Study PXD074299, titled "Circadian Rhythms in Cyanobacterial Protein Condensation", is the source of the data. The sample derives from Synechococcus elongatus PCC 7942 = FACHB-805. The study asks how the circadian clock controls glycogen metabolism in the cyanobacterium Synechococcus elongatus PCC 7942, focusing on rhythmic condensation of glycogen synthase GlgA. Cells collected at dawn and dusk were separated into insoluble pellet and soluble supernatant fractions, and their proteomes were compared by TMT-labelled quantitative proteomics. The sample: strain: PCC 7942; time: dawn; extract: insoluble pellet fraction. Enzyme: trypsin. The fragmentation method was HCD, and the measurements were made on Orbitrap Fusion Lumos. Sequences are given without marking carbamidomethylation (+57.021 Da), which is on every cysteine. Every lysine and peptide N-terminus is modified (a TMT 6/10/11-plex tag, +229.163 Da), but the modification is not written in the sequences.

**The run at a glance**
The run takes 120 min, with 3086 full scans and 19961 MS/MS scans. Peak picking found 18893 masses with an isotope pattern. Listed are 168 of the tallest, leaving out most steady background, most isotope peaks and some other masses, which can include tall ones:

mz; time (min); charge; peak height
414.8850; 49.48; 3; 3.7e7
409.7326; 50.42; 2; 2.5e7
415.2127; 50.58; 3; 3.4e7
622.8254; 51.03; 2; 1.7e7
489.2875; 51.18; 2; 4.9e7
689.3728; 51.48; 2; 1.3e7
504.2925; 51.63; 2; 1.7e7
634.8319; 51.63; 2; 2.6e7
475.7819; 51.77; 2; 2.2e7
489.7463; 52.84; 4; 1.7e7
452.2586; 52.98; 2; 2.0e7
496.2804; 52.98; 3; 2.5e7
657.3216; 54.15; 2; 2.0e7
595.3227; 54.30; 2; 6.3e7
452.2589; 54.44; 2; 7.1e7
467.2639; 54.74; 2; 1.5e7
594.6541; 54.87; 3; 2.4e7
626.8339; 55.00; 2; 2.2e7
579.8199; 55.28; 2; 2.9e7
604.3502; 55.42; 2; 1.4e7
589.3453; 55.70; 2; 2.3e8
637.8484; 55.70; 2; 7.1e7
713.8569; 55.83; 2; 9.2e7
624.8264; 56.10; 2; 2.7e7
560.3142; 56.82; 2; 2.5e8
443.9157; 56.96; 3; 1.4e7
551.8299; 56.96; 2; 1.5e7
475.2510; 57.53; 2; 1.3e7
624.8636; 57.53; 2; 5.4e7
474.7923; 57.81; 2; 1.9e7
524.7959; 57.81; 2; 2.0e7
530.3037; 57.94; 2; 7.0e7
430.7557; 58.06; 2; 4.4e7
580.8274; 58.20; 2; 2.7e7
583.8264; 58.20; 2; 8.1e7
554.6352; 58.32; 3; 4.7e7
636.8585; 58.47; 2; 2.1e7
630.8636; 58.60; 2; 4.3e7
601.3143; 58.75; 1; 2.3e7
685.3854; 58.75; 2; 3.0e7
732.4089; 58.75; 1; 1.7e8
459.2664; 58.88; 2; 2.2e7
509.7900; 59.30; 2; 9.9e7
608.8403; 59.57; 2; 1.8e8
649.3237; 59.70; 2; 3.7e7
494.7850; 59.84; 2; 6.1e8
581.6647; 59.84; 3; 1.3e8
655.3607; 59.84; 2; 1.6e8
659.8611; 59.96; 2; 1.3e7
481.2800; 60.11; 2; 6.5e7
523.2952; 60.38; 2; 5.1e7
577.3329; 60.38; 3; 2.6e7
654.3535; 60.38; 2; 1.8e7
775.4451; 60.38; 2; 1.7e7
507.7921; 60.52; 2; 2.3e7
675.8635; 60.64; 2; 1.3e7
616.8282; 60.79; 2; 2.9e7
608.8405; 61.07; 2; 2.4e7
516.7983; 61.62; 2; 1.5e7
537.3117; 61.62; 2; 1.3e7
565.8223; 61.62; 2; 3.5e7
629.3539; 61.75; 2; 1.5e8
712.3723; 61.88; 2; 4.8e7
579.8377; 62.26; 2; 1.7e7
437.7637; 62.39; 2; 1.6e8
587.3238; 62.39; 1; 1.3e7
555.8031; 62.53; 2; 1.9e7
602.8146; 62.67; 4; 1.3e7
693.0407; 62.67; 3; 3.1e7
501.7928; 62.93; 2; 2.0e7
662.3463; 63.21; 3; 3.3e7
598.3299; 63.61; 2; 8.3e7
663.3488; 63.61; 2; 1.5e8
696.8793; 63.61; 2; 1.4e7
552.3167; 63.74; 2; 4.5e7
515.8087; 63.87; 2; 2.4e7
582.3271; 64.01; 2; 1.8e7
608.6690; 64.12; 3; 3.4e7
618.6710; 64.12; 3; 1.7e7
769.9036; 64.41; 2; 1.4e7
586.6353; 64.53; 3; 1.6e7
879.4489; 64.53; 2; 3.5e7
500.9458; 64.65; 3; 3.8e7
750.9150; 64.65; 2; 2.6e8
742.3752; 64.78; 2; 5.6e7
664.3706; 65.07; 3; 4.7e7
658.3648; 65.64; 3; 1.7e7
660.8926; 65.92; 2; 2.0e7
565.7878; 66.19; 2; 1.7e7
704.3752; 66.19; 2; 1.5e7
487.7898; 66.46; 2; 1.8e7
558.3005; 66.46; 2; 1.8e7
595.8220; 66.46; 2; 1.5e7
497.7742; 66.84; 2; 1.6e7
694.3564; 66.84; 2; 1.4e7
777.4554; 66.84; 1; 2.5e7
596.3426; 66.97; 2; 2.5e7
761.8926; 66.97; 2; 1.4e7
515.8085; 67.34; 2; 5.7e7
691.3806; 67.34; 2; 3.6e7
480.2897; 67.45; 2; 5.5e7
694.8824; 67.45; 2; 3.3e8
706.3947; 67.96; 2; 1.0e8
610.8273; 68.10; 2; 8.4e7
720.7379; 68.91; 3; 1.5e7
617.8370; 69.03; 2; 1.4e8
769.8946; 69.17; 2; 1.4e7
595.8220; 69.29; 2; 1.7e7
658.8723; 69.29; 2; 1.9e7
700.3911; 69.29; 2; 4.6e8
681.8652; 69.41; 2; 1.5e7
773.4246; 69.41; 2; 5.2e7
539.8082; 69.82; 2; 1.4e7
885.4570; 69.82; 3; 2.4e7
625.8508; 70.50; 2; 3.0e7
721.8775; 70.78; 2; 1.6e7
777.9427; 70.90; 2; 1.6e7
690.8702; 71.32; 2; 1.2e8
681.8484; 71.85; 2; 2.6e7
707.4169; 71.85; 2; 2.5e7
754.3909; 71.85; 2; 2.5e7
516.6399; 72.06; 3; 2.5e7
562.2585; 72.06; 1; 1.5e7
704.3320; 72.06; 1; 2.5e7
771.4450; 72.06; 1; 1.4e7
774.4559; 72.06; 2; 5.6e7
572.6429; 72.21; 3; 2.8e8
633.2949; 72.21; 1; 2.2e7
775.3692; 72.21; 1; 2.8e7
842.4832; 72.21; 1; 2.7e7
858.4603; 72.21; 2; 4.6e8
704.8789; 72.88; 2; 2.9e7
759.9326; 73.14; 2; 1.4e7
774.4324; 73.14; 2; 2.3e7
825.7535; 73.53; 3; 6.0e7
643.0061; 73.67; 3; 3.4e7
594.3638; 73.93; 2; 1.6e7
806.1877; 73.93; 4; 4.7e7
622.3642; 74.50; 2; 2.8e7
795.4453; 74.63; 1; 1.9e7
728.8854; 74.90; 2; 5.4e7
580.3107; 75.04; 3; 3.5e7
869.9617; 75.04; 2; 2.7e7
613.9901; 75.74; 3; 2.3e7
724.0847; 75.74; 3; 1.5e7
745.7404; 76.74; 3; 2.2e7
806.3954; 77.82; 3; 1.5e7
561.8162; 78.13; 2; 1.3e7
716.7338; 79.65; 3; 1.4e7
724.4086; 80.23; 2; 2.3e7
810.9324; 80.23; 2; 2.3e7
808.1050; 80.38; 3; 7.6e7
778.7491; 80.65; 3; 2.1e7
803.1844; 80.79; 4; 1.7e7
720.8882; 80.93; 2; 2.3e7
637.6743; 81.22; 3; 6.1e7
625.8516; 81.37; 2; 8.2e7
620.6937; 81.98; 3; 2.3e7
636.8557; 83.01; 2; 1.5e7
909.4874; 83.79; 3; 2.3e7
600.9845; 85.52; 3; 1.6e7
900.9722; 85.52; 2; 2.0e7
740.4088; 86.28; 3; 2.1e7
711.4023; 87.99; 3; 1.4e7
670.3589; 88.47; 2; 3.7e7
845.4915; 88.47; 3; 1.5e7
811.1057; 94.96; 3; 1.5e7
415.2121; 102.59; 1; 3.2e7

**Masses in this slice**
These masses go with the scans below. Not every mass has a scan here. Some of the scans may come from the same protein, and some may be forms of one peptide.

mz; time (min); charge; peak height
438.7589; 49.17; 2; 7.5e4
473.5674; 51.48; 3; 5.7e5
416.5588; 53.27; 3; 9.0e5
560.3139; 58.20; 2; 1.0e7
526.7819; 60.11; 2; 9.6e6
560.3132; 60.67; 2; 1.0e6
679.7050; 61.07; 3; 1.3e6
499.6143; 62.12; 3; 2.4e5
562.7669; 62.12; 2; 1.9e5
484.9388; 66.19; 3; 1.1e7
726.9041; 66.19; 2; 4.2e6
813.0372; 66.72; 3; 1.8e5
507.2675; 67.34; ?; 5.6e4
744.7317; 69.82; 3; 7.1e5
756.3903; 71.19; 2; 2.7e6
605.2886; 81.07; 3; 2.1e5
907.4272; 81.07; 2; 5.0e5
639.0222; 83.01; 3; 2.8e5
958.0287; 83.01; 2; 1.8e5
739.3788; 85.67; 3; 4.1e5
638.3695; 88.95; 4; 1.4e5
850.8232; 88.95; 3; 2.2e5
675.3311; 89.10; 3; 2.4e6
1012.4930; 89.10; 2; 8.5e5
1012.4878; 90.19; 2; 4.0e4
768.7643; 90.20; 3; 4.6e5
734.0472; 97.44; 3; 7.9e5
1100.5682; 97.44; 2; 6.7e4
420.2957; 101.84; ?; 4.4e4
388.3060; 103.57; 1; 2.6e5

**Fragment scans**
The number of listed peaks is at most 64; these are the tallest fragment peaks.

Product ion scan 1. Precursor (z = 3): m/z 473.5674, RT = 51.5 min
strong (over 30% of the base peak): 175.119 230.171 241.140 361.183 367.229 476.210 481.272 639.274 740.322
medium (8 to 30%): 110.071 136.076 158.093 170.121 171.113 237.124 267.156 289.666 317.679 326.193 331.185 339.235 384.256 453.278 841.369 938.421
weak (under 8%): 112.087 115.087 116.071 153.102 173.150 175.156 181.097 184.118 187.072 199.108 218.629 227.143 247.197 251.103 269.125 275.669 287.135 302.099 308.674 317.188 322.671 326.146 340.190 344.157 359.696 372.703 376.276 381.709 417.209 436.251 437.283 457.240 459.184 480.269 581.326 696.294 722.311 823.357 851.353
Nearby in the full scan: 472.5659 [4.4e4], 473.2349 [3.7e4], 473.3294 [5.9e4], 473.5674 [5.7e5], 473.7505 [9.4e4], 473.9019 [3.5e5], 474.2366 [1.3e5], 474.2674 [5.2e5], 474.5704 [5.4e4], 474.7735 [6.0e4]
Fragment ions: 175.119 [y1 +R], 361.183 [y3 +GE], 181.097 [y3++], 476.210 [y4 +D], 639.274 [y5 +Y], 740.322 [y6 +T], 841.369 [y7 +T], 938.421 [y8 +P], 367.229 [b1 +H], 184.118 [b1++], 481.272 [b2 +N], 241.140 [b2++], 289.666 [b3++ +P], 340.190 [b4++ +T], 158.093 [y1-NH3], 287.135 [y2-NH3], 344.157 [y3-NH3], 459.184 [y4-NH3], 722.311 [y6-H2O], 823.357 [y7-H2O], 331.185 [b4-H2O++], 381.709 [b5-H2O++], 339.235 [a1], 453.278 [a2], 171.113 [int. PT-CO], 187.072 [int. GE], 199.108 [int. PT], 302.099 [int. DGE], 110.071 [imm H], 112.087 [imm R-NH3], 136.076 [imm Y], 230.171 [tag ion]
Putative peptide: HNPTTYDGER - 99%
Source protein: Photosystem II extrinsic protein V (psbV, Q31LM9)

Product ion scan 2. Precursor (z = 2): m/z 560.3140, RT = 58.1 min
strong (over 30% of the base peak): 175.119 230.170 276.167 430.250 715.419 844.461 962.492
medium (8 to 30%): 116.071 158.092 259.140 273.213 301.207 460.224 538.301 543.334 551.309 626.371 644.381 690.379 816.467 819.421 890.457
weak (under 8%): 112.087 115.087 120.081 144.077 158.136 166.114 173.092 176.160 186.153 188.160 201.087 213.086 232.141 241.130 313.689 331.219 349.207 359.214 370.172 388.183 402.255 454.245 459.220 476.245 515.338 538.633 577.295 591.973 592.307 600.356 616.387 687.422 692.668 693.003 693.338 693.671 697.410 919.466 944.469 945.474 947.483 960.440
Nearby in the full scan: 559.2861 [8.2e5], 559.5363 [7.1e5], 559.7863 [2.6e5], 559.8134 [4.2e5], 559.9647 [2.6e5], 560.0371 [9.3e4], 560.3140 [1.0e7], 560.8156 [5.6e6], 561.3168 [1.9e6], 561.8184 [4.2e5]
Fragment ions: 175.119 [y1 +R], 276.167 [y2 +T], 476.245 [y4 +AE], 577.295 [y5 +T], 690.379 [y6 +L], 819.421 [y7 +E], 301.207 [b1 +A], 430.250 [b2 +E], 543.334 [b3 +L], 644.381 [b4 +T], 715.419 [b5 +A], 844.461 [b6 +E], 158.092 [y1-NH3], 259.140 [y2-NH3], 388.183 [y3-NH3], 459.220 [y4-NH3], 626.371 [b4-H2O], 697.410 [b5-H2O], 273.213 [a1], 402.255 [a2], 515.338 [a3], 616.387 [a4], 687.422 [a5], 816.467 [a6], 551.309 [precursor-H2O++], 173.092 [int. TA], 201.087 [int. AE], 112.087 [imm R-NH3], 230.170 [tag ion]
Putative peptide: AELTAETR - 99%
Source protein: Photosystem II extrinsic protein V (psbV, Q31LM9)

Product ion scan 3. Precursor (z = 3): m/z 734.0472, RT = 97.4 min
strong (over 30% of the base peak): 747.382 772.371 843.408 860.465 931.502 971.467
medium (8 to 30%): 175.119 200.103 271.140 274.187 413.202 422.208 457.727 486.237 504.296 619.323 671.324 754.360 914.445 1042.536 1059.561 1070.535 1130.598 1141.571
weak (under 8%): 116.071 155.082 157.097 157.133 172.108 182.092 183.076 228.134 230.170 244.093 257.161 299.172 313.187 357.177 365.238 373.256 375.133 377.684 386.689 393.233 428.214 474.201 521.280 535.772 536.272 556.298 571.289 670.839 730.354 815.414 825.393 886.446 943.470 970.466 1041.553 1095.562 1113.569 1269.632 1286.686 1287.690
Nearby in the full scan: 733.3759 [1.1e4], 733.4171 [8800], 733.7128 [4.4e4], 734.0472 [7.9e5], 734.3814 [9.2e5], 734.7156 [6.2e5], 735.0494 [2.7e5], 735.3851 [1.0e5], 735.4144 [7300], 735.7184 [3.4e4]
Fragment ions: 175.119 [y1 +R], 274.187 [y2 +V], 373.256 [y3 +V], 504.296 [y4 +M], 619.323 [y5 +D], 747.382 [y6 +Q], 860.465 [y7 +I], 931.502 [y8 +A], 1059.561 [y9 +Q], 1130.598 [y10 +A], 1286.686 [y12 +GV], 393.233 [b1 +Y], 556.298 [b2 +Y], 671.324 [b3 +D], 772.371 [b4 +T], 843.408 [b5 +A], 914.445 [b6 +A], 971.467 [b7 +G], 1070.535 [b8 +V], 1141.571 [b9 +A], 1269.632 [b10 +Q], 257.161 [y2-NH3], 730.354 [y6-NH3], 1041.553 [y9-H2O], 1042.536 [y9-NH3], 521.280 [y9-H2O++], 1113.569 [y10-NH3], 754.360 [b4-H2O], 825.393 [b5-H2O], 365.238 [a1], 815.414 [a5], 886.446 [a6], 943.470 [a7], 157.097 [int. GV], 172.108 [int. AQ-CO], 200.103 [int. AQ], 228.134 [int. AGV], 244.093 [int. QD], 271.140 [int. AQA], 299.172 [int. VAQ], 313.187 [int. QAI], 357.177 [int. IQD], 375.133 [int. QDM], 428.214 [int. AIQD], 474.201 [int. QDMV], 230.170 [tag ion], 1287.690 [y12 isotope]
Putative peptide: YYDTAAGVAQAIQDMVVR - 99%
Source protein: Methylthioribose-1-phosphate isomerase (mtnA, Q31LP7)

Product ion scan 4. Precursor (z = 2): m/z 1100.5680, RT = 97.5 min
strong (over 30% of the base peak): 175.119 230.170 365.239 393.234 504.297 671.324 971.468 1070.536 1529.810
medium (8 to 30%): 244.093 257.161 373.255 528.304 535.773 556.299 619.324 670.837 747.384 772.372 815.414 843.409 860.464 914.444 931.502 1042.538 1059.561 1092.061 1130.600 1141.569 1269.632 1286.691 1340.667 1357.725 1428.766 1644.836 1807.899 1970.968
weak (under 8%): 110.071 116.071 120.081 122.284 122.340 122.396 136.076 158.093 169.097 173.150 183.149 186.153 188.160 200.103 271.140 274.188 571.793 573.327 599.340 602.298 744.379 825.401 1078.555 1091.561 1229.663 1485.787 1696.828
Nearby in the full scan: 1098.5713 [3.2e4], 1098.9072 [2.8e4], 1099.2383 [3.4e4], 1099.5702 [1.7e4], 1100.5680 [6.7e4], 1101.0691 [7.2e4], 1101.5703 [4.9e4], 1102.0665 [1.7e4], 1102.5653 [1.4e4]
The same neutral mass as scan 3, in a different charge state and at about the same time. The peaks in common include that scan's y4, y5, y6, y7, y8, y9, y10 and y12.
Fragment ions: 175.119 [y1 +R], 274.188 [y2 +V], 373.255 [y3 +V], 504.297 [y4 +M], 619.324 [y5 +D], 747.384 [y6 +Q], 860.464 [y7 +I], 931.502 [y8 +A], 1059.561 [y9 +Q], 1130.600 [y10 +A], 1229.663 [y11 +V], 1286.691 [y12 +G], 1357.725 [y13 +A], 1428.766 [y14 +A], 1529.810 [y15 +T], 1644.836 [y16 +D], 1807.899 [y17 +Y], 393.234 [b1 +Y], 556.299 [b2 +Y], 671.324 [b3 +D], 772.372 [b4 +T], 843.409 [b5 +A], 914.444 [b6 +A], 971.468 [b7 +G], 1070.536 [b8 +V], 1141.569 [b9 +A], 1269.632 [b10 +Q], 1340.667 [b11 +A], 1696.828 [b14 +IQD], 158.093 [y1-NH3], 257.161 [y2-NH3], 602.298 [y5-NH3], 1042.538 [y9-NH3], 825.401 [b5-H2O], 365.239 [a1], 528.304 [a2], 744.379 [a4], 815.414 [a5], 1091.561 [precursor-H2O++], 1092.061 [precursor-NH3++], 200.103 [int. AQ], 244.093 [int. QD], 271.140 [int. AQA], 136.076 [imm Y], 230.170 [tag ion]
Putative peptide: YYDTAAGVAQAIQDMVVR - 99%
Source protein: Methylthioribose-1-phosphate isomerase (mtnA, Q31LP7)

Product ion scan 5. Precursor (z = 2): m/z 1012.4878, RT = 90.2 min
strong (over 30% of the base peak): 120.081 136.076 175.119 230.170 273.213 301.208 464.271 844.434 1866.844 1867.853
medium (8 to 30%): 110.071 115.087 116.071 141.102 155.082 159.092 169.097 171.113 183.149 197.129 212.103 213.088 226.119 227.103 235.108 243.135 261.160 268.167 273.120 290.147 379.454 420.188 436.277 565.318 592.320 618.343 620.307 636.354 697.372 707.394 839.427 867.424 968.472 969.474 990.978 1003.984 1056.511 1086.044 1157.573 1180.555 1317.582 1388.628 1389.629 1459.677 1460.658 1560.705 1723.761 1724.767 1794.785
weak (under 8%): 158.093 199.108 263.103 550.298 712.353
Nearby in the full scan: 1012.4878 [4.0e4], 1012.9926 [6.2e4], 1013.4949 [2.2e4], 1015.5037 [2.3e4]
Fragment ions: 175.119 [y1 +R], 290.147 [y2 +D], 550.298 [y4 +LF], 697.372 [y5 +F], 844.434 [y6 +F], 1056.511 [y8 +PD], 1157.573 [y9 +T], 1317.582 [y10 +C], 1388.628 [y11 +A], 1459.677 [y12 +A], 1560.705 [y13 +T], 1723.761 [y14 +Y], 301.208 [b1 +A], 464.271 [b2 +Y], 565.318 [b3 +T], 636.354 [b4 +A], 707.394 [b5 +A], 867.424 [b6 +C], 968.472 [b7 +T], 1180.555 [b9 +PD], 158.093 [y1-NH3], 273.120 [y2-NH3], 420.188 [y3-NH3], 618.343 [b4-H2O], 273.213 [a1], 436.277 [a2], 839.427 [a6], 1003.984 [precursor-NH3++], 171.113 [int. TP-CO], 199.108 [int. TP], 213.088 [int. PD], 235.108 [int. DF-CO], 261.160 [int. FL], 263.103 [int. DF], 620.307 [int. PDFFL], 120.081 [imm F], 136.076 [imm Y], 230.170 [tag ion], 969.474 [b7 isotope], 1389.629 [y11 isotope], 1460.658 [y12 isotope], 1724.767 [y14 isotope]
Putative peptide: AYTAACTPDFFLFDR - 90%
Source protein: Thioredoxin domain-containing protein (Synpcc7942_1730, Q31MF9)

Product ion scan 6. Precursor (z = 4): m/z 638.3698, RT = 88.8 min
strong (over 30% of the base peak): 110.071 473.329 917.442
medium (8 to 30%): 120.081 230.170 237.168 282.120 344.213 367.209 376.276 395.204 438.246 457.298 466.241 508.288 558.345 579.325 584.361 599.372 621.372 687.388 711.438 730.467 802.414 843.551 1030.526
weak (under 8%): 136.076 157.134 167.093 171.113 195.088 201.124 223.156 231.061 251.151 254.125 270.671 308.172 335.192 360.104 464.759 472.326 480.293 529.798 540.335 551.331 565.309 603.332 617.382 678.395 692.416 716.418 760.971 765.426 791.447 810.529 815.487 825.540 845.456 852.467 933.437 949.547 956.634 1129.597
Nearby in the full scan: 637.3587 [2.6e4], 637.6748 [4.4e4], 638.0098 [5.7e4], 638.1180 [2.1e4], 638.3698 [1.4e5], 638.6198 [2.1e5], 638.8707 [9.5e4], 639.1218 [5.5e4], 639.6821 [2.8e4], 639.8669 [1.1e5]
Fragment ions: nothing assigned
Putative peptide: unassigned

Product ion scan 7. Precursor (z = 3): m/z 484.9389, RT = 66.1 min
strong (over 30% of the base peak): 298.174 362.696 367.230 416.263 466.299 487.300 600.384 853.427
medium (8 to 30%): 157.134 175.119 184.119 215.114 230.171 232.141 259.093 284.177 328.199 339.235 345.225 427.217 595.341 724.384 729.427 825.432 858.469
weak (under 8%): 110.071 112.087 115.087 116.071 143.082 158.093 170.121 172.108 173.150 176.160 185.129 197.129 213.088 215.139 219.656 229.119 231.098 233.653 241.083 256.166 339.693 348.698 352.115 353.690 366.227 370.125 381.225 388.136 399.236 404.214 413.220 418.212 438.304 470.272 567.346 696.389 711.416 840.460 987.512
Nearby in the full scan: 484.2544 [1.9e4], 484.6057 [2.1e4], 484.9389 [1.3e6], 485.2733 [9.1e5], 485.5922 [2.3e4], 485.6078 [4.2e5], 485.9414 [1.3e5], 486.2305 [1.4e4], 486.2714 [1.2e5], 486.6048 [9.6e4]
Fragment ions: 175.119 [y1 +R], 232.141 [y2 +G], 345.225 [y3 +I], 416.263 [y4 +A], 487.300 [y5 +A], 600.384 [y6 +L], 729.427 [y7 +E], 858.469 [y8 +E], 987.512 [y9 +E], 367.230 [b1 +H], 184.119 [b1++], 466.299 [b2 +V], 233.653 [b2++], 595.341 [b3 +E], 298.174 [b3++], 724.384 [b4 +E], 362.696 [b4++], 853.427 [b5 +E], 427.217 [b5++], 158.093 [y1-NH3], 215.114 [y2-NH3], 328.199 [y3-NH3], 399.236 [y4-NH3], 470.272 [y5-NH3], 711.416 [y7-H2O], 840.460 [y8-H2O], 353.690 [b4-H2O++], 418.212 [b5-H2O++], 339.235 [a1], 438.304 [a2], 567.346 [a3], 696.389 [a4], 825.432 [a5], 115.087 [int. AA-CO], 143.082 [int. AA], 157.134 [int. LA-CO], 185.129 [int. LA], 229.119 [int. VE], 231.098 [int. EE-CO], 241.083 [int. EE-H2O], 256.166 [int. LAA], 259.093 [int. EE], 370.125 [int. EEE-H2O], 388.136 [int. EEE], 110.071 [imm H], 112.087 [imm R-NH3], 230.171 [tag ion]
Putative peptide: HVEEELAAIGR - 99%
Source protein: Thioredoxin domain-containing protein (Synpcc7942_1730, Q31MF9)

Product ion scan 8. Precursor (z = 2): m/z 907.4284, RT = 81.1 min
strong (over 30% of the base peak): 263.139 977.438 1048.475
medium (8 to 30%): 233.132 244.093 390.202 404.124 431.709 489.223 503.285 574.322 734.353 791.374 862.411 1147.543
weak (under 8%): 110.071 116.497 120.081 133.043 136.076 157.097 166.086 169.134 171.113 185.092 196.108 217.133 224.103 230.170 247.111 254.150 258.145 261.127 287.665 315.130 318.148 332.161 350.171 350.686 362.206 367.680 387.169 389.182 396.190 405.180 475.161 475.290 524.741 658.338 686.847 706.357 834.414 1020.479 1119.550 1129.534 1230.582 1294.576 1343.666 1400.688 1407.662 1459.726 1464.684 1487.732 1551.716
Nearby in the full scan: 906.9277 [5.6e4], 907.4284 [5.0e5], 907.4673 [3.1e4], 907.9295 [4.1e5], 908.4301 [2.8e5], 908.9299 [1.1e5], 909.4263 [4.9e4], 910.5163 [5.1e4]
Fragment ions: 166.086 [y1 +F], 263.139 [y2 +P], 350.171 [y3 +S], 390.202 [b1 +C], 503.285 [b2 +I], 574.322 [b3 +A], 734.353 [b4 +C], 791.374 [b5 +G], 862.411 [b6 +A], 977.438 [b7 +D], 1048.475 [b8 +A], 1147.543 [b9 +V], 1294.576 [b10 +M(ox)], 1407.662 [b11 +I], 1464.684 [b12 +G], 1551.716 [b13 +S], 332.161 [y3-H2O], 389.182 [y4-H2O], 1129.534 [b9-H2O], 1230.582 [b10-CH4SO], 1343.666 [b11-CH4SO], 1400.688 [b12-CH4SO], 1487.732 [b13-CH4SO], 362.206 [a1], 475.290 [a2], 706.357 [a4], 834.414 [a6], 1020.479 [a8], 1119.550 [a9], 157.097 [int. SP-CO], 171.113 [int. AV], 185.092 [int. SP], 233.132 [int. M(ox)I-CO], 244.093 [int. GAD], 247.111 [int. VM(ox)], 258.145 [int. IGS], 261.127 [int. M(ox)I], 315.130 [int. GADA], 318.148 [int. AVM(ox)], 404.124 [int. CGAD], 405.180 [int. M(ox)IGS], 120.081 [imm F], 133.043 [imm C(cam)], 230.170 [tag ion]
Putative peptide: CIACGADAVM(ox)IGSPF - 99%
Source protein: IMP dehydrogenase related 2 (Synpcc7942_1831, Q31M58)

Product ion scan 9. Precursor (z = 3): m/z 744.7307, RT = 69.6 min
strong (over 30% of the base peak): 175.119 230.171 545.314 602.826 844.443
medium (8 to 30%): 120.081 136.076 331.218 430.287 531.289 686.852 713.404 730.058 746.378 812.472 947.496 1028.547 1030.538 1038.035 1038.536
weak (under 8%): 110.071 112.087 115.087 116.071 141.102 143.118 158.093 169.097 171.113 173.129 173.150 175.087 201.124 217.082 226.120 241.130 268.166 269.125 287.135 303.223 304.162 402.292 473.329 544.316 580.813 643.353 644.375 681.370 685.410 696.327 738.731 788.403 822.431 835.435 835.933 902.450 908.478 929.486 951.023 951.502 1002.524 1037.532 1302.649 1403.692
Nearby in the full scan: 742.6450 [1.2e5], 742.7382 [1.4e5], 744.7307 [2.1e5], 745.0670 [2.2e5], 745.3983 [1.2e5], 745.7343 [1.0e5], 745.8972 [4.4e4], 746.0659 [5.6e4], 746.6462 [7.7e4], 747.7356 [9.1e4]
Fragment ions: 175.119 [y1 +R], 304.162 [y2 +E], 531.289 [y5 +GGI], 644.375 [y6 +I], 947.496 [y8 +W(ox)T], 602.826 [y10++ +TR], 844.443 [y15++], 331.218 [b1 +T], 430.287 [b2 +V], 545.314 [b3 +D], 713.404 [b5 +PA], 812.472 [b6 +V], 1028.547 [b8 +TD], 643.353 [b10++ +TR], 908.478 [b15++], 158.093 [y1-NH3], 287.135 [y2-NH3], 929.486 [y8-H2O], 1302.649 [y11-NH3], 1403.692 [y12-NH3], 835.435 [y15-H2O++], 835.933 [y15-NH3++], 303.223 [a1], 402.292 [a2], 685.410 [a5], 738.731 [precursor-H2O+++], 141.102 [int. PA-CO], 143.118 [int. AV-CO], 169.097 [int. PA], 171.113 [int. AV], 173.129 [int. VT-CO], 201.124 [int. VT], 217.082 [int. TD], 268.166 [int. PAV], 112.087 [imm R-NH3], 230.171 [tag ion]
Putative peptide: TVDPAVTDTRW(ox)TIGGIER - 75%
Source protein: IMP dehydrogenase related 2 (Synpcc7942_1831, Q31M58), if the peptide is right

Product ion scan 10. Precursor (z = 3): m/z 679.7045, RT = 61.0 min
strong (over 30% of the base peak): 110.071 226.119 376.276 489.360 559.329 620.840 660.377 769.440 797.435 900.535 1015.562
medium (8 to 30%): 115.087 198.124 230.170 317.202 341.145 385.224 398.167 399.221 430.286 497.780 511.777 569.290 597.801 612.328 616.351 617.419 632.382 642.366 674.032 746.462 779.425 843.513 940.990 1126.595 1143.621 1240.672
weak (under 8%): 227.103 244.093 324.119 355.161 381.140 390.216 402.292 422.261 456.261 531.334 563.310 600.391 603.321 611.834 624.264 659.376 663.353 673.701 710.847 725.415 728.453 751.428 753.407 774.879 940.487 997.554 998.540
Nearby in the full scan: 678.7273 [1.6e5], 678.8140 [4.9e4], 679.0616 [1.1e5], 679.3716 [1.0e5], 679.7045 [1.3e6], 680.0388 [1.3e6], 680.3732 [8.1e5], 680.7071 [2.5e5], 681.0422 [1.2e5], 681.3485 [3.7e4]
Fragment ions: 376.276 [y1 +K], 489.360 [y2 +L], 617.419 [y3 +Q], 746.462 [y4 +E], 843.513 [y5 +P], 422.261 [y5++], 900.535 [y6 +G], 1015.562 [y7 +D], 1143.621 [y8 +Q], 1240.672 [y9 +P], 620.840 [y9++], 317.202 [b1 +S], 430.286 [b2 +L], 559.329 [b3 +E], 660.377 [b4 +T], 797.435 [b5 +H], 399.221 [b5++], 511.777 [b7++ +PQ], 569.290 [b8++ +D], 597.801 [b9++ +G], 710.847 [b11++ +PE], 774.879 [b12++ +Q], 600.391 [y3-NH3], 728.453 [y4-H2O], 997.554 [y7-H2O], 998.540 [y7-NH3], 1126.595 [y8-NH3], 563.310 [y8-H2O++], 611.834 [y9-H2O++], 612.328 [y9-NH3++], 642.366 [b4-H2O], 779.425 [b5-H2O], 390.216 [b5-H2O++], 402.292 [a2], 531.334 [a3], 632.382 [a4], 769.440 [a5], 673.701 [precursor-H2O+++], 674.032 [precursor-NH3+++], 198.124 [int. PQ-CO], 226.119 [int. PQ], 227.103 [int. PE], 244.093 [int. QD], 341.145 [int. PQD], 355.161 [int. PEQ], 398.167 [int. PQDG], 624.264 [int. PQDGPE], 110.071 [imm H], 230.170 [tag ion]
Putative peptide: SLETHPQDGPEQLK - 99%
Source protein: Thioredoxin domain-containing protein (Synpcc7942_1730, Q31MF9)

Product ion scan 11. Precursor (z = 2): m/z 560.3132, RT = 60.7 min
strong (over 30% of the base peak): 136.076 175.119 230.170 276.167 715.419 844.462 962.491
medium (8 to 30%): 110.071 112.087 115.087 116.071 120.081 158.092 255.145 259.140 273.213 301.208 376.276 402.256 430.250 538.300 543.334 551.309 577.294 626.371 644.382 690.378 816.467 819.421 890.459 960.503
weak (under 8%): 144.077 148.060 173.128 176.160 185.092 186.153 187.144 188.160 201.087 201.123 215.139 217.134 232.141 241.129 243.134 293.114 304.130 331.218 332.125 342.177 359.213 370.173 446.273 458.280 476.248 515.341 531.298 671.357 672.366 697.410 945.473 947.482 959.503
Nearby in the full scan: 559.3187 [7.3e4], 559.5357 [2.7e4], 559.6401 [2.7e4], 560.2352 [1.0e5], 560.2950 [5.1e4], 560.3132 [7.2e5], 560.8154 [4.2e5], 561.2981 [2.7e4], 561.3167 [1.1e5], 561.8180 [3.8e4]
Same precursor as scan 2, but 3 min later. Recurring here: scan 2's b5, b6, y1, y2, y4, y5, y6 and y7.
Fragment ions: 175.119 [y1 +R], 276.167 [y2 +T], 476.248 [y4 +AE], 577.294 [y5 +T], 690.378 [y6 +L], 819.421 [y7 +E], 301.208 [b1 +A], 430.250 [b2 +E], 543.334 [b3 +L], 644.382 [b4 +T], 715.419 [b5 +A], 844.462 [b6 +E], 158.092 [y1-NH3], 259.140 [y2-NH3], 672.366 [y6-H2O], 626.371 [b4-H2O], 697.410 [b5-H2O], 273.213 [a1], 402.256 [a2], 515.341 [a3], 816.467 [a6], 551.309 [precursor-H2O++], 187.144 [int. LT-CO], 201.087 [int. AE], 215.139 [int. LT], 243.134 [int. EL], 112.087 [imm R-NH3], 230.170 [tag ion]
Putative peptide: AELTAETR - 99%
Source protein: Photosystem II extrinsic protein V (psbV, Q31LM9)

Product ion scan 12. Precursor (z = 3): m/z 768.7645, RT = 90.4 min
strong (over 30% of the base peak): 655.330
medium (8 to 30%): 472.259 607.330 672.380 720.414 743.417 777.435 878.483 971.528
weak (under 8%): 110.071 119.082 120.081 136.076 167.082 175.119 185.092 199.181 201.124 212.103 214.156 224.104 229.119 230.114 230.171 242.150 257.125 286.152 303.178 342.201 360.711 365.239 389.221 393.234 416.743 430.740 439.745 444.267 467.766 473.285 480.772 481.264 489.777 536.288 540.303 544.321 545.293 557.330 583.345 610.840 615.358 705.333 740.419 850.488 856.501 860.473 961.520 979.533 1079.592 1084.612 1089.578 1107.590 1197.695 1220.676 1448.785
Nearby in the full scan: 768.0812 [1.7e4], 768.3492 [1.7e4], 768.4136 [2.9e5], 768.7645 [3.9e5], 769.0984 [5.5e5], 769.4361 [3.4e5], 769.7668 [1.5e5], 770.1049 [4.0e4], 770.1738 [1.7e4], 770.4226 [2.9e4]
Fragment ions: 175.119 [y1 +R], 303.178 [y2 +Q], 473.285 [y4 +GI], 544.321 [y5 +A], 615.358 [y6 +A], 672.380 [y7 +G], 743.417 [y8 +A], 856.501 [y9 +L], 971.528 [y10 +D], 1084.612 [y11 +I], 1197.695 [y12 +L], 444.267 [b2 +VD], 607.330 [b3 +Y], 720.414 [b4 +L], 777.435 [b5 +G], 878.483 [b6 +T], 979.533 [b7 +T], 1107.590 [b8 +Q], 1220.676 [b9 +L], 1448.785 [b11 +ID], 286.152 [y2-NH3], 860.473 [b6-H2O], 961.520 [b7-H2O], 1089.578 [b8-H2O], 850.488 [a6], 1079.592 [a8], 201.124 [int. ID-CO], 212.103 [int. TQ-H2O], 214.156 [int. QL-CO], 229.119 [int. ID], 230.114 [int. TQ], 242.150 [int. QL], 257.125 [int. GAAG], 342.201 [int. LID], 136.076 [imm Y], 230.171 [tag ion]
Putative peptide: VDYLGTTQLIDLAGAAGIQR - 99%
Source protein: Nucleoside-diphosphate-sugar epimerases-like (Synpcc7942_0501, Q31QY6)

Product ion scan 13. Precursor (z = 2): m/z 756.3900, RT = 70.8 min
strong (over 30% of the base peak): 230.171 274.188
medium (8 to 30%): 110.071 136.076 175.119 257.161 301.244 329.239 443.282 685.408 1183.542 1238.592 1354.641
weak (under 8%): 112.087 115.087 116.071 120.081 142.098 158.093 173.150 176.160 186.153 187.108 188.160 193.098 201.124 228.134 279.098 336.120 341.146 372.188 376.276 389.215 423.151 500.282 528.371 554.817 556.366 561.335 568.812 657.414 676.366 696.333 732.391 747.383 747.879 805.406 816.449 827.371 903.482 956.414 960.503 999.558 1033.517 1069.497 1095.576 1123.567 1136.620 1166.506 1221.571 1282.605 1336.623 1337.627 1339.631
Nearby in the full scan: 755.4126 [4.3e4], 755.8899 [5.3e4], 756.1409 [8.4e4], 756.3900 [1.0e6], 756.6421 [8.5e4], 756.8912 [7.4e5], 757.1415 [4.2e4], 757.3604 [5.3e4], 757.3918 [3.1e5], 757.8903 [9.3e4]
Fragment ions: 175.119 [y1 +R], 274.188 [y2 +V], 389.215 [y3 +D], 696.333 [y6 +SGY], 827.371 [y7 +M], 956.414 [y8 +E], 1069.497 [y9 +L], 1183.542 [y10 +N], 329.239 [b1 +V], 443.282 [b2 +N], 556.366 [b3 +L], 685.408 [b4 +E], 816.449 [b5 +M], 903.482 [b6 +S], 960.503 [b7 +G], 1123.567 [b8 +Y], 1238.592 [b9 +D], 158.093 [y1-NH3], 257.161 [y2-NH3], 372.188 [y3-NH3], 1166.506 [y10-NH3], 1221.571 [b9-NH3], 301.244 [a1], 528.371 [a3], 657.414 [a4], 1095.576 [a8], 747.383 [precursor-H2O++], 747.879 [precursor-NH3++], 228.134 [int. NL], 279.098 [int. YD], 336.120 [int. GYD], 423.151 [int. SGYD], 112.087 [imm R-NH3], 136.076 [imm Y], 230.171 [tag ion]
Putative peptide: VNLEMSGYDVR - 99%
Source protein: DNA-binding dual master transcriptional regulator RpaA (rpaA, Q31S42)

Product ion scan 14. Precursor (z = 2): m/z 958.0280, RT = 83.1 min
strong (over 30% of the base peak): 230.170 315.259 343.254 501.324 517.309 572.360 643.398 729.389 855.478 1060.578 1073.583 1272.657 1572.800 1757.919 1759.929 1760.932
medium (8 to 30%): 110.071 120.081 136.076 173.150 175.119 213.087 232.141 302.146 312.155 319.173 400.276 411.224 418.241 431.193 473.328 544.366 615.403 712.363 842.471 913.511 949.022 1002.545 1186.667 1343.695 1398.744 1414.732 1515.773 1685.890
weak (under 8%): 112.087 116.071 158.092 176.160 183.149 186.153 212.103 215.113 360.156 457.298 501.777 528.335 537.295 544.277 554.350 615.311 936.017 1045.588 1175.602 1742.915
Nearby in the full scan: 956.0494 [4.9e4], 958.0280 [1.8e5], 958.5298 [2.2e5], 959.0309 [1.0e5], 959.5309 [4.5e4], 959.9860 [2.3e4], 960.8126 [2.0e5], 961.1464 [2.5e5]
Fragment ions: 175.119 [y1 +R], 232.141 [y2 +G], 319.173 [y3 +S], 418.241 [y4 +V], 517.309 [y5 +V], 729.389 [y7 +PD], 842.471 [y8 +L], 913.511 [y9 +A], 1060.578 [y10 +F], 1175.602 [y11 +D], 1272.657 [y12 +P], 1343.695 [y13 +A], 1414.732 [y14 +A], 1515.773 [y15 +T], 1572.800 [y16 +G], 343.254 [b1 +L], 400.276 [b2 +G], 501.324 [b3 +T], 572.360 [b4 +A], 643.398 [b5 +A], 855.478 [b7 +PD], 1002.545 [b8 +F], 1073.583 [b9 +A], 1186.667 [b10 +L], 1398.744 [b12 +PD], 158.092 [y1-NH3], 215.113 [y2-NH3], 302.146 [y3-NH3], 615.311 [y6-NH3], 712.363 [y7-NH3], 554.350 [b4-H2O], 315.259 [a1], 473.328 [a3], 544.366 [a4], 615.403 [a5], 1045.588 [a9], 949.022 [precursor-H2O++], 213.087 [int. PD], 312.155 [int. PDV], 360.156 [int. PDF], 411.224 [int. PDVV], 431.193 [int. APDF], 544.277 [int. PDFAL], 112.087 [imm R-NH3], 120.081 [imm F], 230.170 [tag ion]
Putative peptide: LGTAAPDFALPDVVSGR - 99%
Source protein: Thioredoxin domain-containing protein (Synpcc7942_1730, Q31MF9)

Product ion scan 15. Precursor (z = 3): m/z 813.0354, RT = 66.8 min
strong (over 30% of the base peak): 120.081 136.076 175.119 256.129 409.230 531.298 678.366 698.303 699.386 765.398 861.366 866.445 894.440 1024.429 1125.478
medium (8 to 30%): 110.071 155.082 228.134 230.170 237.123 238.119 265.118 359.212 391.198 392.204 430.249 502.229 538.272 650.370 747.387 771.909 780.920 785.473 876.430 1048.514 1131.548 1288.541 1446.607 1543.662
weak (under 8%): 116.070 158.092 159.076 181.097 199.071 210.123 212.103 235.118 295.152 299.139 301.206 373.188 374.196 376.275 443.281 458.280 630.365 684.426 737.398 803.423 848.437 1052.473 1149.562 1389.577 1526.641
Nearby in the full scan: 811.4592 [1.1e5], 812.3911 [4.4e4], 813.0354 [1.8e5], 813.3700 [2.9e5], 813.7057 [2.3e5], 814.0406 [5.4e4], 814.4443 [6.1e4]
Fragment ions: 175.119 [y1 +R], 409.230 [y3 +PH], 538.272 [y4 +E], 698.303 [y5 +C], 861.366 [y6 +Y], 1024.429 [y7 +Y], 1125.478 [y8 +T], 1288.541 [y9 +Y], 1389.577 [y10 +T], 1446.607 [y11 +G], 1543.662 [y12 +P], 359.212 [b1 +E], 430.249 [b2 +A], 531.298 [b3 +T], 678.366 [b4 +F], 765.398 [b5 +S], 894.440 [b6 +E], 1048.514 [b8 +PG], 1149.562 [b9 +T], 158.092 [y1-NH3], 295.152 [y2-NH3], 392.204 [y3-NH3], 1526.641 [y12-NH3], 747.387 [b5-H2O], 876.430 [b6-H2O], 1131.548 [b9-H2O], 650.370 [a4], 737.398 [a5], 866.445 [a6], 155.082 [int. PG], 159.076 [int. GT], 235.118 [int. PH], 237.123 [int. TY-CO], 238.119 [int. PGT-H2O], 256.129 [int. PGT], 265.118 [int. TY], 110.071 [imm H], 120.081 [imm F], 136.076 [imm Y], 230.170 [tag ion]
Putative peptide: EATFSEPGTYTYYCEPHR - 99%
Source protein: Plastocyanin (petE, P55020)

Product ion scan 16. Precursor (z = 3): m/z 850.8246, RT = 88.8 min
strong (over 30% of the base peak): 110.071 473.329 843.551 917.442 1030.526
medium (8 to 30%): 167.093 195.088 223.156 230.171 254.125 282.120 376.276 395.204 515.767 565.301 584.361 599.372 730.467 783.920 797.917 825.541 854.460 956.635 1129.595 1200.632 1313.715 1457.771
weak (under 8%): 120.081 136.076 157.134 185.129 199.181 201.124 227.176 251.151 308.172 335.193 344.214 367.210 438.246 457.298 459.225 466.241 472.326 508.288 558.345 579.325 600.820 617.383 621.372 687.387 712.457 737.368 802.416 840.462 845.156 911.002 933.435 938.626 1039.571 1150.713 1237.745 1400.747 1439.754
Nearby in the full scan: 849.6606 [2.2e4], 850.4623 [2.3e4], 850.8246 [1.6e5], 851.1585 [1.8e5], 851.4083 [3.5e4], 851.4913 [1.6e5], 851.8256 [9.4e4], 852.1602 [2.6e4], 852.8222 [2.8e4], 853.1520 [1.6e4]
Fragment ions: nothing assigned
Putative peptide: no reliable match

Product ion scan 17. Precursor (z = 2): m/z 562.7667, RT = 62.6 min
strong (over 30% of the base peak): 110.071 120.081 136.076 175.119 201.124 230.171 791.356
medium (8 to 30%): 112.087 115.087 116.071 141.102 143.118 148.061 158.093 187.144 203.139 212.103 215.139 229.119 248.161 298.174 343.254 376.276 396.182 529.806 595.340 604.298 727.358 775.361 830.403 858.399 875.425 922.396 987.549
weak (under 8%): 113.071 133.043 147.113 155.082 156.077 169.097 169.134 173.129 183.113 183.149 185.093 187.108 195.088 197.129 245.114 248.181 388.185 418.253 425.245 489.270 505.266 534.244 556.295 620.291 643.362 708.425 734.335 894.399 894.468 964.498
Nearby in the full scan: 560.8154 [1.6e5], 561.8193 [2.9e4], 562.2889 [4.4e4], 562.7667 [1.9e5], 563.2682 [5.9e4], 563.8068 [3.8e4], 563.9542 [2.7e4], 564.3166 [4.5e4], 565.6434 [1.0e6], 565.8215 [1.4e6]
Fragment ions: 203.139 [y2 +LA], 489.270 [b3 +MGA], 604.298 [b4 +D], 775.361 [b6 +NG], 922.396 [b7 +M(ox)], 858.399 [b7-CH4SO], 894.399 [a7], 230.171 [tag ion]
Putative peptide: MGADNGM(ox)LA - 75%
Source protein: Plastocyanin (petE, P55020), if the peptide is right

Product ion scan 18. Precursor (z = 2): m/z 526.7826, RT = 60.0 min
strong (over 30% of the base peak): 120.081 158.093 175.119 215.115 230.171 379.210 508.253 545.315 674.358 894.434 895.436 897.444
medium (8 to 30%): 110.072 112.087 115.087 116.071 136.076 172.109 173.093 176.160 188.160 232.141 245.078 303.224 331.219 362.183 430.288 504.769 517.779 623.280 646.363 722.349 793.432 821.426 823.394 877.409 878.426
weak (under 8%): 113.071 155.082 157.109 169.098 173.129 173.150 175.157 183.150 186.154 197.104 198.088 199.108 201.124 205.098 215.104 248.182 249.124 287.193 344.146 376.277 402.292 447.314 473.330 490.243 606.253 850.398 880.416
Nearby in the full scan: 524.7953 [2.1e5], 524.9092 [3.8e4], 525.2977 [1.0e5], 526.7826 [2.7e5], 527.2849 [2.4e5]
Fragment ions: 175.119 [y1 +R], 232.141 [y2 +G], 379.210 [y3 +F], 508.253 [y4 +E], 623.280 [y5 +D], 722.349 [y6 +V], 331.219 [b1 +T], 430.288 [b2 +V], 545.315 [b3 +D], 674.358 [b4 +E], 821.426 [b5 +F], 157.109 [y1-H2O], 158.093 [y1-NH3], 215.115 [y2-NH3], 362.183 [y3-NH3], 490.243 [y4-H2O], 606.253 [y5-NH3], 303.224 [a1], 402.292 [a2], 646.363 [a4], 793.432 [a5], 517.779 [precursor-H2O++], 205.098 [int. FG], 215.104 [int. VD], 245.078 [int. DE], 344.146 [int. VDE], 112.087 [imm R-NH3], 120.081 [imm F], 230.171 [tag ion]
Putative peptide: TVDEFGR - 99%
Source protein: High light-inducible protein HliA (hliA, Q55019)

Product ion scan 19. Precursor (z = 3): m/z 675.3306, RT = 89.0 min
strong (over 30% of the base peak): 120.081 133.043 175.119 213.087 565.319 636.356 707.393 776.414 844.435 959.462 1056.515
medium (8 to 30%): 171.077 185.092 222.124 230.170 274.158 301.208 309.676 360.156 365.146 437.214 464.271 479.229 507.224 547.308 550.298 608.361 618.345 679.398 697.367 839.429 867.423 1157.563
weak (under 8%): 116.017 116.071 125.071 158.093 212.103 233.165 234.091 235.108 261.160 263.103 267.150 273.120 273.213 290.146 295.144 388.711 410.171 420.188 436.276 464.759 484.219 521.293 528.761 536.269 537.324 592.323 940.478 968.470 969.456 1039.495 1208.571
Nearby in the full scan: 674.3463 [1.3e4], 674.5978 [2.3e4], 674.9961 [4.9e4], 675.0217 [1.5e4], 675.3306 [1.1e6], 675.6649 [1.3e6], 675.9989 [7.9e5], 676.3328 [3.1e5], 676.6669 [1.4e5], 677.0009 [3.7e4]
The same neutral mass as scan 5, in a different charge state. Shared peaks include scan 5's b7, y1, y2, y4, y5, y6, y8 and y9.
Fragment ions: 175.119 [y1 +R], 290.146 [y2 +D], 437.214 [y3 +F], 550.298 [y4 +L], 697.367 [y5 +F], 844.435 [y6 +F], 959.462 [y7 +D], 1056.515 [y8 +P], 528.761 [y8++], 1157.563 [y9 +T], 301.208 [b1 +A], 464.271 [b2 +Y], 565.319 [b3 +T], 636.356 [b4 +A], 707.393 [b5 +A], 867.423 [b6 +C], 968.470 [b7 +T], 158.093 [y1-NH3], 273.120 [y2-NH3], 420.188 [y3-NH3], 1039.495 [y8-NH3], 547.308 [b3-H2O], 618.345 [b4-H2O], 273.213 [a1], 436.276 [a2], 537.324 [a3], 608.361 [a4], 679.398 [a5], 839.429 [a6], 940.478 [a7], 185.092 [int. PD-CO], 213.087 [int. PD], 233.165 [int. FL-CO], 235.108 [int. DF-CO], 261.160 [int. FL], 263.103 [int. DF], 267.150 [int. FF-CO], 295.144 [int. FF], 360.156 [int. PDF], 410.171 [int. DFF], 507.224 [int. PDFF], 120.081 [imm F], 133.043 [imm C(cam)], 230.170 [tag ion]
Putative peptide: AYTAACTPDFFLFDR - 99%
Source protein: Thioredoxin domain-containing protein (Synpcc7942_1730, Q31MF9)

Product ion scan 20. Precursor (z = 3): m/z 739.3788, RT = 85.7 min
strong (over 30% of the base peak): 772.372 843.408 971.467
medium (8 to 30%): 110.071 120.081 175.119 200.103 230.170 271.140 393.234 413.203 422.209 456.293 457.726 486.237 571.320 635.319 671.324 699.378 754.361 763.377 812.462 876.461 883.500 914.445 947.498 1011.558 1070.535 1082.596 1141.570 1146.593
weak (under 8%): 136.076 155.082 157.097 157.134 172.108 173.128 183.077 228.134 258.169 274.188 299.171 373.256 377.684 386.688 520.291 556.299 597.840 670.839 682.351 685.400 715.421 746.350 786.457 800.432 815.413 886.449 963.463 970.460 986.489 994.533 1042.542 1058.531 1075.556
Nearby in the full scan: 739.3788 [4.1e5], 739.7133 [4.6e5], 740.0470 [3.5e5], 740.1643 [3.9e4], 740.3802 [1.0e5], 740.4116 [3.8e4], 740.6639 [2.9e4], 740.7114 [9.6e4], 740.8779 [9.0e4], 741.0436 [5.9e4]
Compared with scan 4, the neutral mass is about 15.99 Da heavier. The peaks in common include that scan's b5, b6, b7, b8, b9, y1, y2 and y3. Shifted by that mass: that scan's y4 to 520.291, y5 to 635.319, y6 to 763.377, y7 to 876.461, y8 to 947.498.
Fragment ions: 175.119 [y1 +R], 274.188 [y2 +V], 373.256 [y3 +V], 520.291 [y4 +M(ox)], 635.319 [y5 +D], 763.377 [y6 +Q], 876.461 [y7 +I], 947.498 [y8 +A], 1075.556 [y9 +Q], 1146.593 [y10 +A], 393.234 [b1 +Y], 556.299 [b2 +Y], 671.324 [b3 +D], 772.372 [b4 +T], 843.408 [b5 +A], 914.445 [b6 +A], 971.467 [b7 +G], 1070.535 [b8 +V], 1141.570 [b9 +A], 456.293 [y4-CH4SO], 571.320 [y5-CH4SO], 699.378 [y6-CH4SO], 746.350 [y6-NH3], 812.462 [y7-CH4SO], 883.500 [y8-CH4SO], 1011.558 [y9-CH4SO], 1058.531 [y9-NH3], 1082.596 [y10-CH4SO], 754.361 [b4-H2O], 815.413 [a5], 886.449 [a6], 1042.542 [a8], 157.097 [int. GV], 172.108 [int. AQ-CO], 200.103 [int. AQ], 228.134 [int. AGV], 271.140 [int. AQA], 299.171 [int. VAQ], 136.076 [imm Y], 230.170 [tag ion]
Putative peptide: YYDTAAGVAQAIQDM(ox)VVR - 99%
Source protein: Methylthioribose-1-phosphate isomerase (mtnA, Q31LP7)

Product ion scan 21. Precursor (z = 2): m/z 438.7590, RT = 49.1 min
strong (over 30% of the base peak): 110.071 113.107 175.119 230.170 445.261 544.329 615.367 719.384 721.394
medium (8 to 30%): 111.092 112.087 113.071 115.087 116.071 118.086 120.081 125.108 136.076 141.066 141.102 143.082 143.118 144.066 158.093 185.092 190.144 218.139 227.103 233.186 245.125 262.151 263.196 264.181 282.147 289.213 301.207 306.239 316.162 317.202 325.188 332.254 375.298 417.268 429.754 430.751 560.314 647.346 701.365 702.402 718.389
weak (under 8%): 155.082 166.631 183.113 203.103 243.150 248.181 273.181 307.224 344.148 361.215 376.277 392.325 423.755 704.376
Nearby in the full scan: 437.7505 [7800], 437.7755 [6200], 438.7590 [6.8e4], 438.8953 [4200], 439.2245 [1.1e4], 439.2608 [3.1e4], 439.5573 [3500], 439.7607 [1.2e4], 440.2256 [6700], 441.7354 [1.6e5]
Fragment ions: 175.119 [y1 +R], 262.151 [y2 +S], 560.314 [y6], 317.202 [b1 +S], 445.261 [b3 +GA], 544.329 [b4 +V], 615.367 [b5 +A], 702.402 [b6 +S], 158.093 [y1-NH3], 245.125 [y2-NH3], 316.162 [y3-NH3], 417.268 [a3], 429.754 [precursor-H2O++], 112.087 [imm R-NH3], 230.170 [tag ion]
Putative peptide: SGAVASR - 85%
Source protein: Phycocyanin linker protein 9K (Synpcc7942_1051, Q31PD8)

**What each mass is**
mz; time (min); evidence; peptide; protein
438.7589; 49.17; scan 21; SGAVASR; Phycocyanin linker protein 9K (Q31PD8)
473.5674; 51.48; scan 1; HNPTTYDGER; psbV
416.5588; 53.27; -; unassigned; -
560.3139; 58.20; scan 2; AELTAETR; psbV
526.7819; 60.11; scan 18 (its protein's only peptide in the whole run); TVDEFGR; hliA (rests on one peptide)
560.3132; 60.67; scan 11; AELTAETR; psbV
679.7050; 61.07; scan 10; SLETHPQDGPEQLK; Thioredoxin domain-containing protein (Q31MF9)
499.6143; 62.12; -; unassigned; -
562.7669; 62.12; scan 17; MGADNGM(ox)LA (uncertain); petE, if the peptide is right
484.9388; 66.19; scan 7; HVEEELAAIGR; Thioredoxin domain-containing protein (Q31MF9)
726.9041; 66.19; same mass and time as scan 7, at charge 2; HVEEELAAIGR; Thioredoxin domain-containing protein (Q31MF9)
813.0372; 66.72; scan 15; EATFSEPGTYTYYCEPHR; petE
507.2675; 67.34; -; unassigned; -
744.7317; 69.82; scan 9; TVDPAVTDTRW(ox)TIGGIER (uncertain); IMP dehydrogenase related 2 (Q31M58), if the peptide is right
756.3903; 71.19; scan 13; VNLEMSGYDVR; rpaA
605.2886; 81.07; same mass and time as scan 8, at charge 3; CIACGADAVM(ox)IGSPF; IMP dehydrogenase related 2 (Q31M58)
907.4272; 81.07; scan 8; CIACGADAVM(ox)IGSPF; IMP dehydrogenase related 2 (Q31M58)
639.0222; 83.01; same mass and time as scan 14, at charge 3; LGTAAPDFALPDVVSGR; Thioredoxin domain-containing protein (Q31MF9)
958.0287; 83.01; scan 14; LGTAAPDFALPDVVSGR; Thioredoxin domain-containing protein (Q31MF9)
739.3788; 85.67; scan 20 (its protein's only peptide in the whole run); YYDTAAGVAQAIQDM(ox)VVR; mtnA (rests on one peptide)
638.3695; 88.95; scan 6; unassigned; -
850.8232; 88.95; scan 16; unassigned; -
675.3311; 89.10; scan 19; AYTAACTPDFFLFDR; Thioredoxin domain-containing protein (Q31MF9)
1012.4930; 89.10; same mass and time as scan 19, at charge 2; AYTAACTPDFFLFDR; Thioredoxin domain-containing protein (Q31MF9)
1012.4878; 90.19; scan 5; AYTAACTPDFFLFDR; Thioredoxin domain-containing protein (Q31MF9)
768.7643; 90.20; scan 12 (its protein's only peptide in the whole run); VDYLGTTQLIDLAGAAGIQR; Nucleoside-diphosphate-sugar epimerases-like (Q31QY6) (rests on one peptide)
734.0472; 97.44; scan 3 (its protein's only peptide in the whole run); YYDTAAGVAQAIQDMVVR; mtnA (rests on one peptide)
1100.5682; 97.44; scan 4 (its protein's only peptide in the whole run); YYDTAAGVAQAIQDMVVR; mtnA (rests on one peptide)
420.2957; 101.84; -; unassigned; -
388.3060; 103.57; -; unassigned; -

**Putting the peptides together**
- Scans 1, 2 and 11: 2 peptides of Photosystem II extrinsic protein V (psbV, Q31LM9). These scans cover residues 31-38 and 107-116 of its 167 residues.
- Scans 5, 7, 10, 14 and 19: 4 peptides of Thioredoxin domain-containing protein (Synpcc7942_1730, Q31MF9). These scans cover residues 12-28, 55-65, 79-92 and 115-129 of its 196 residues.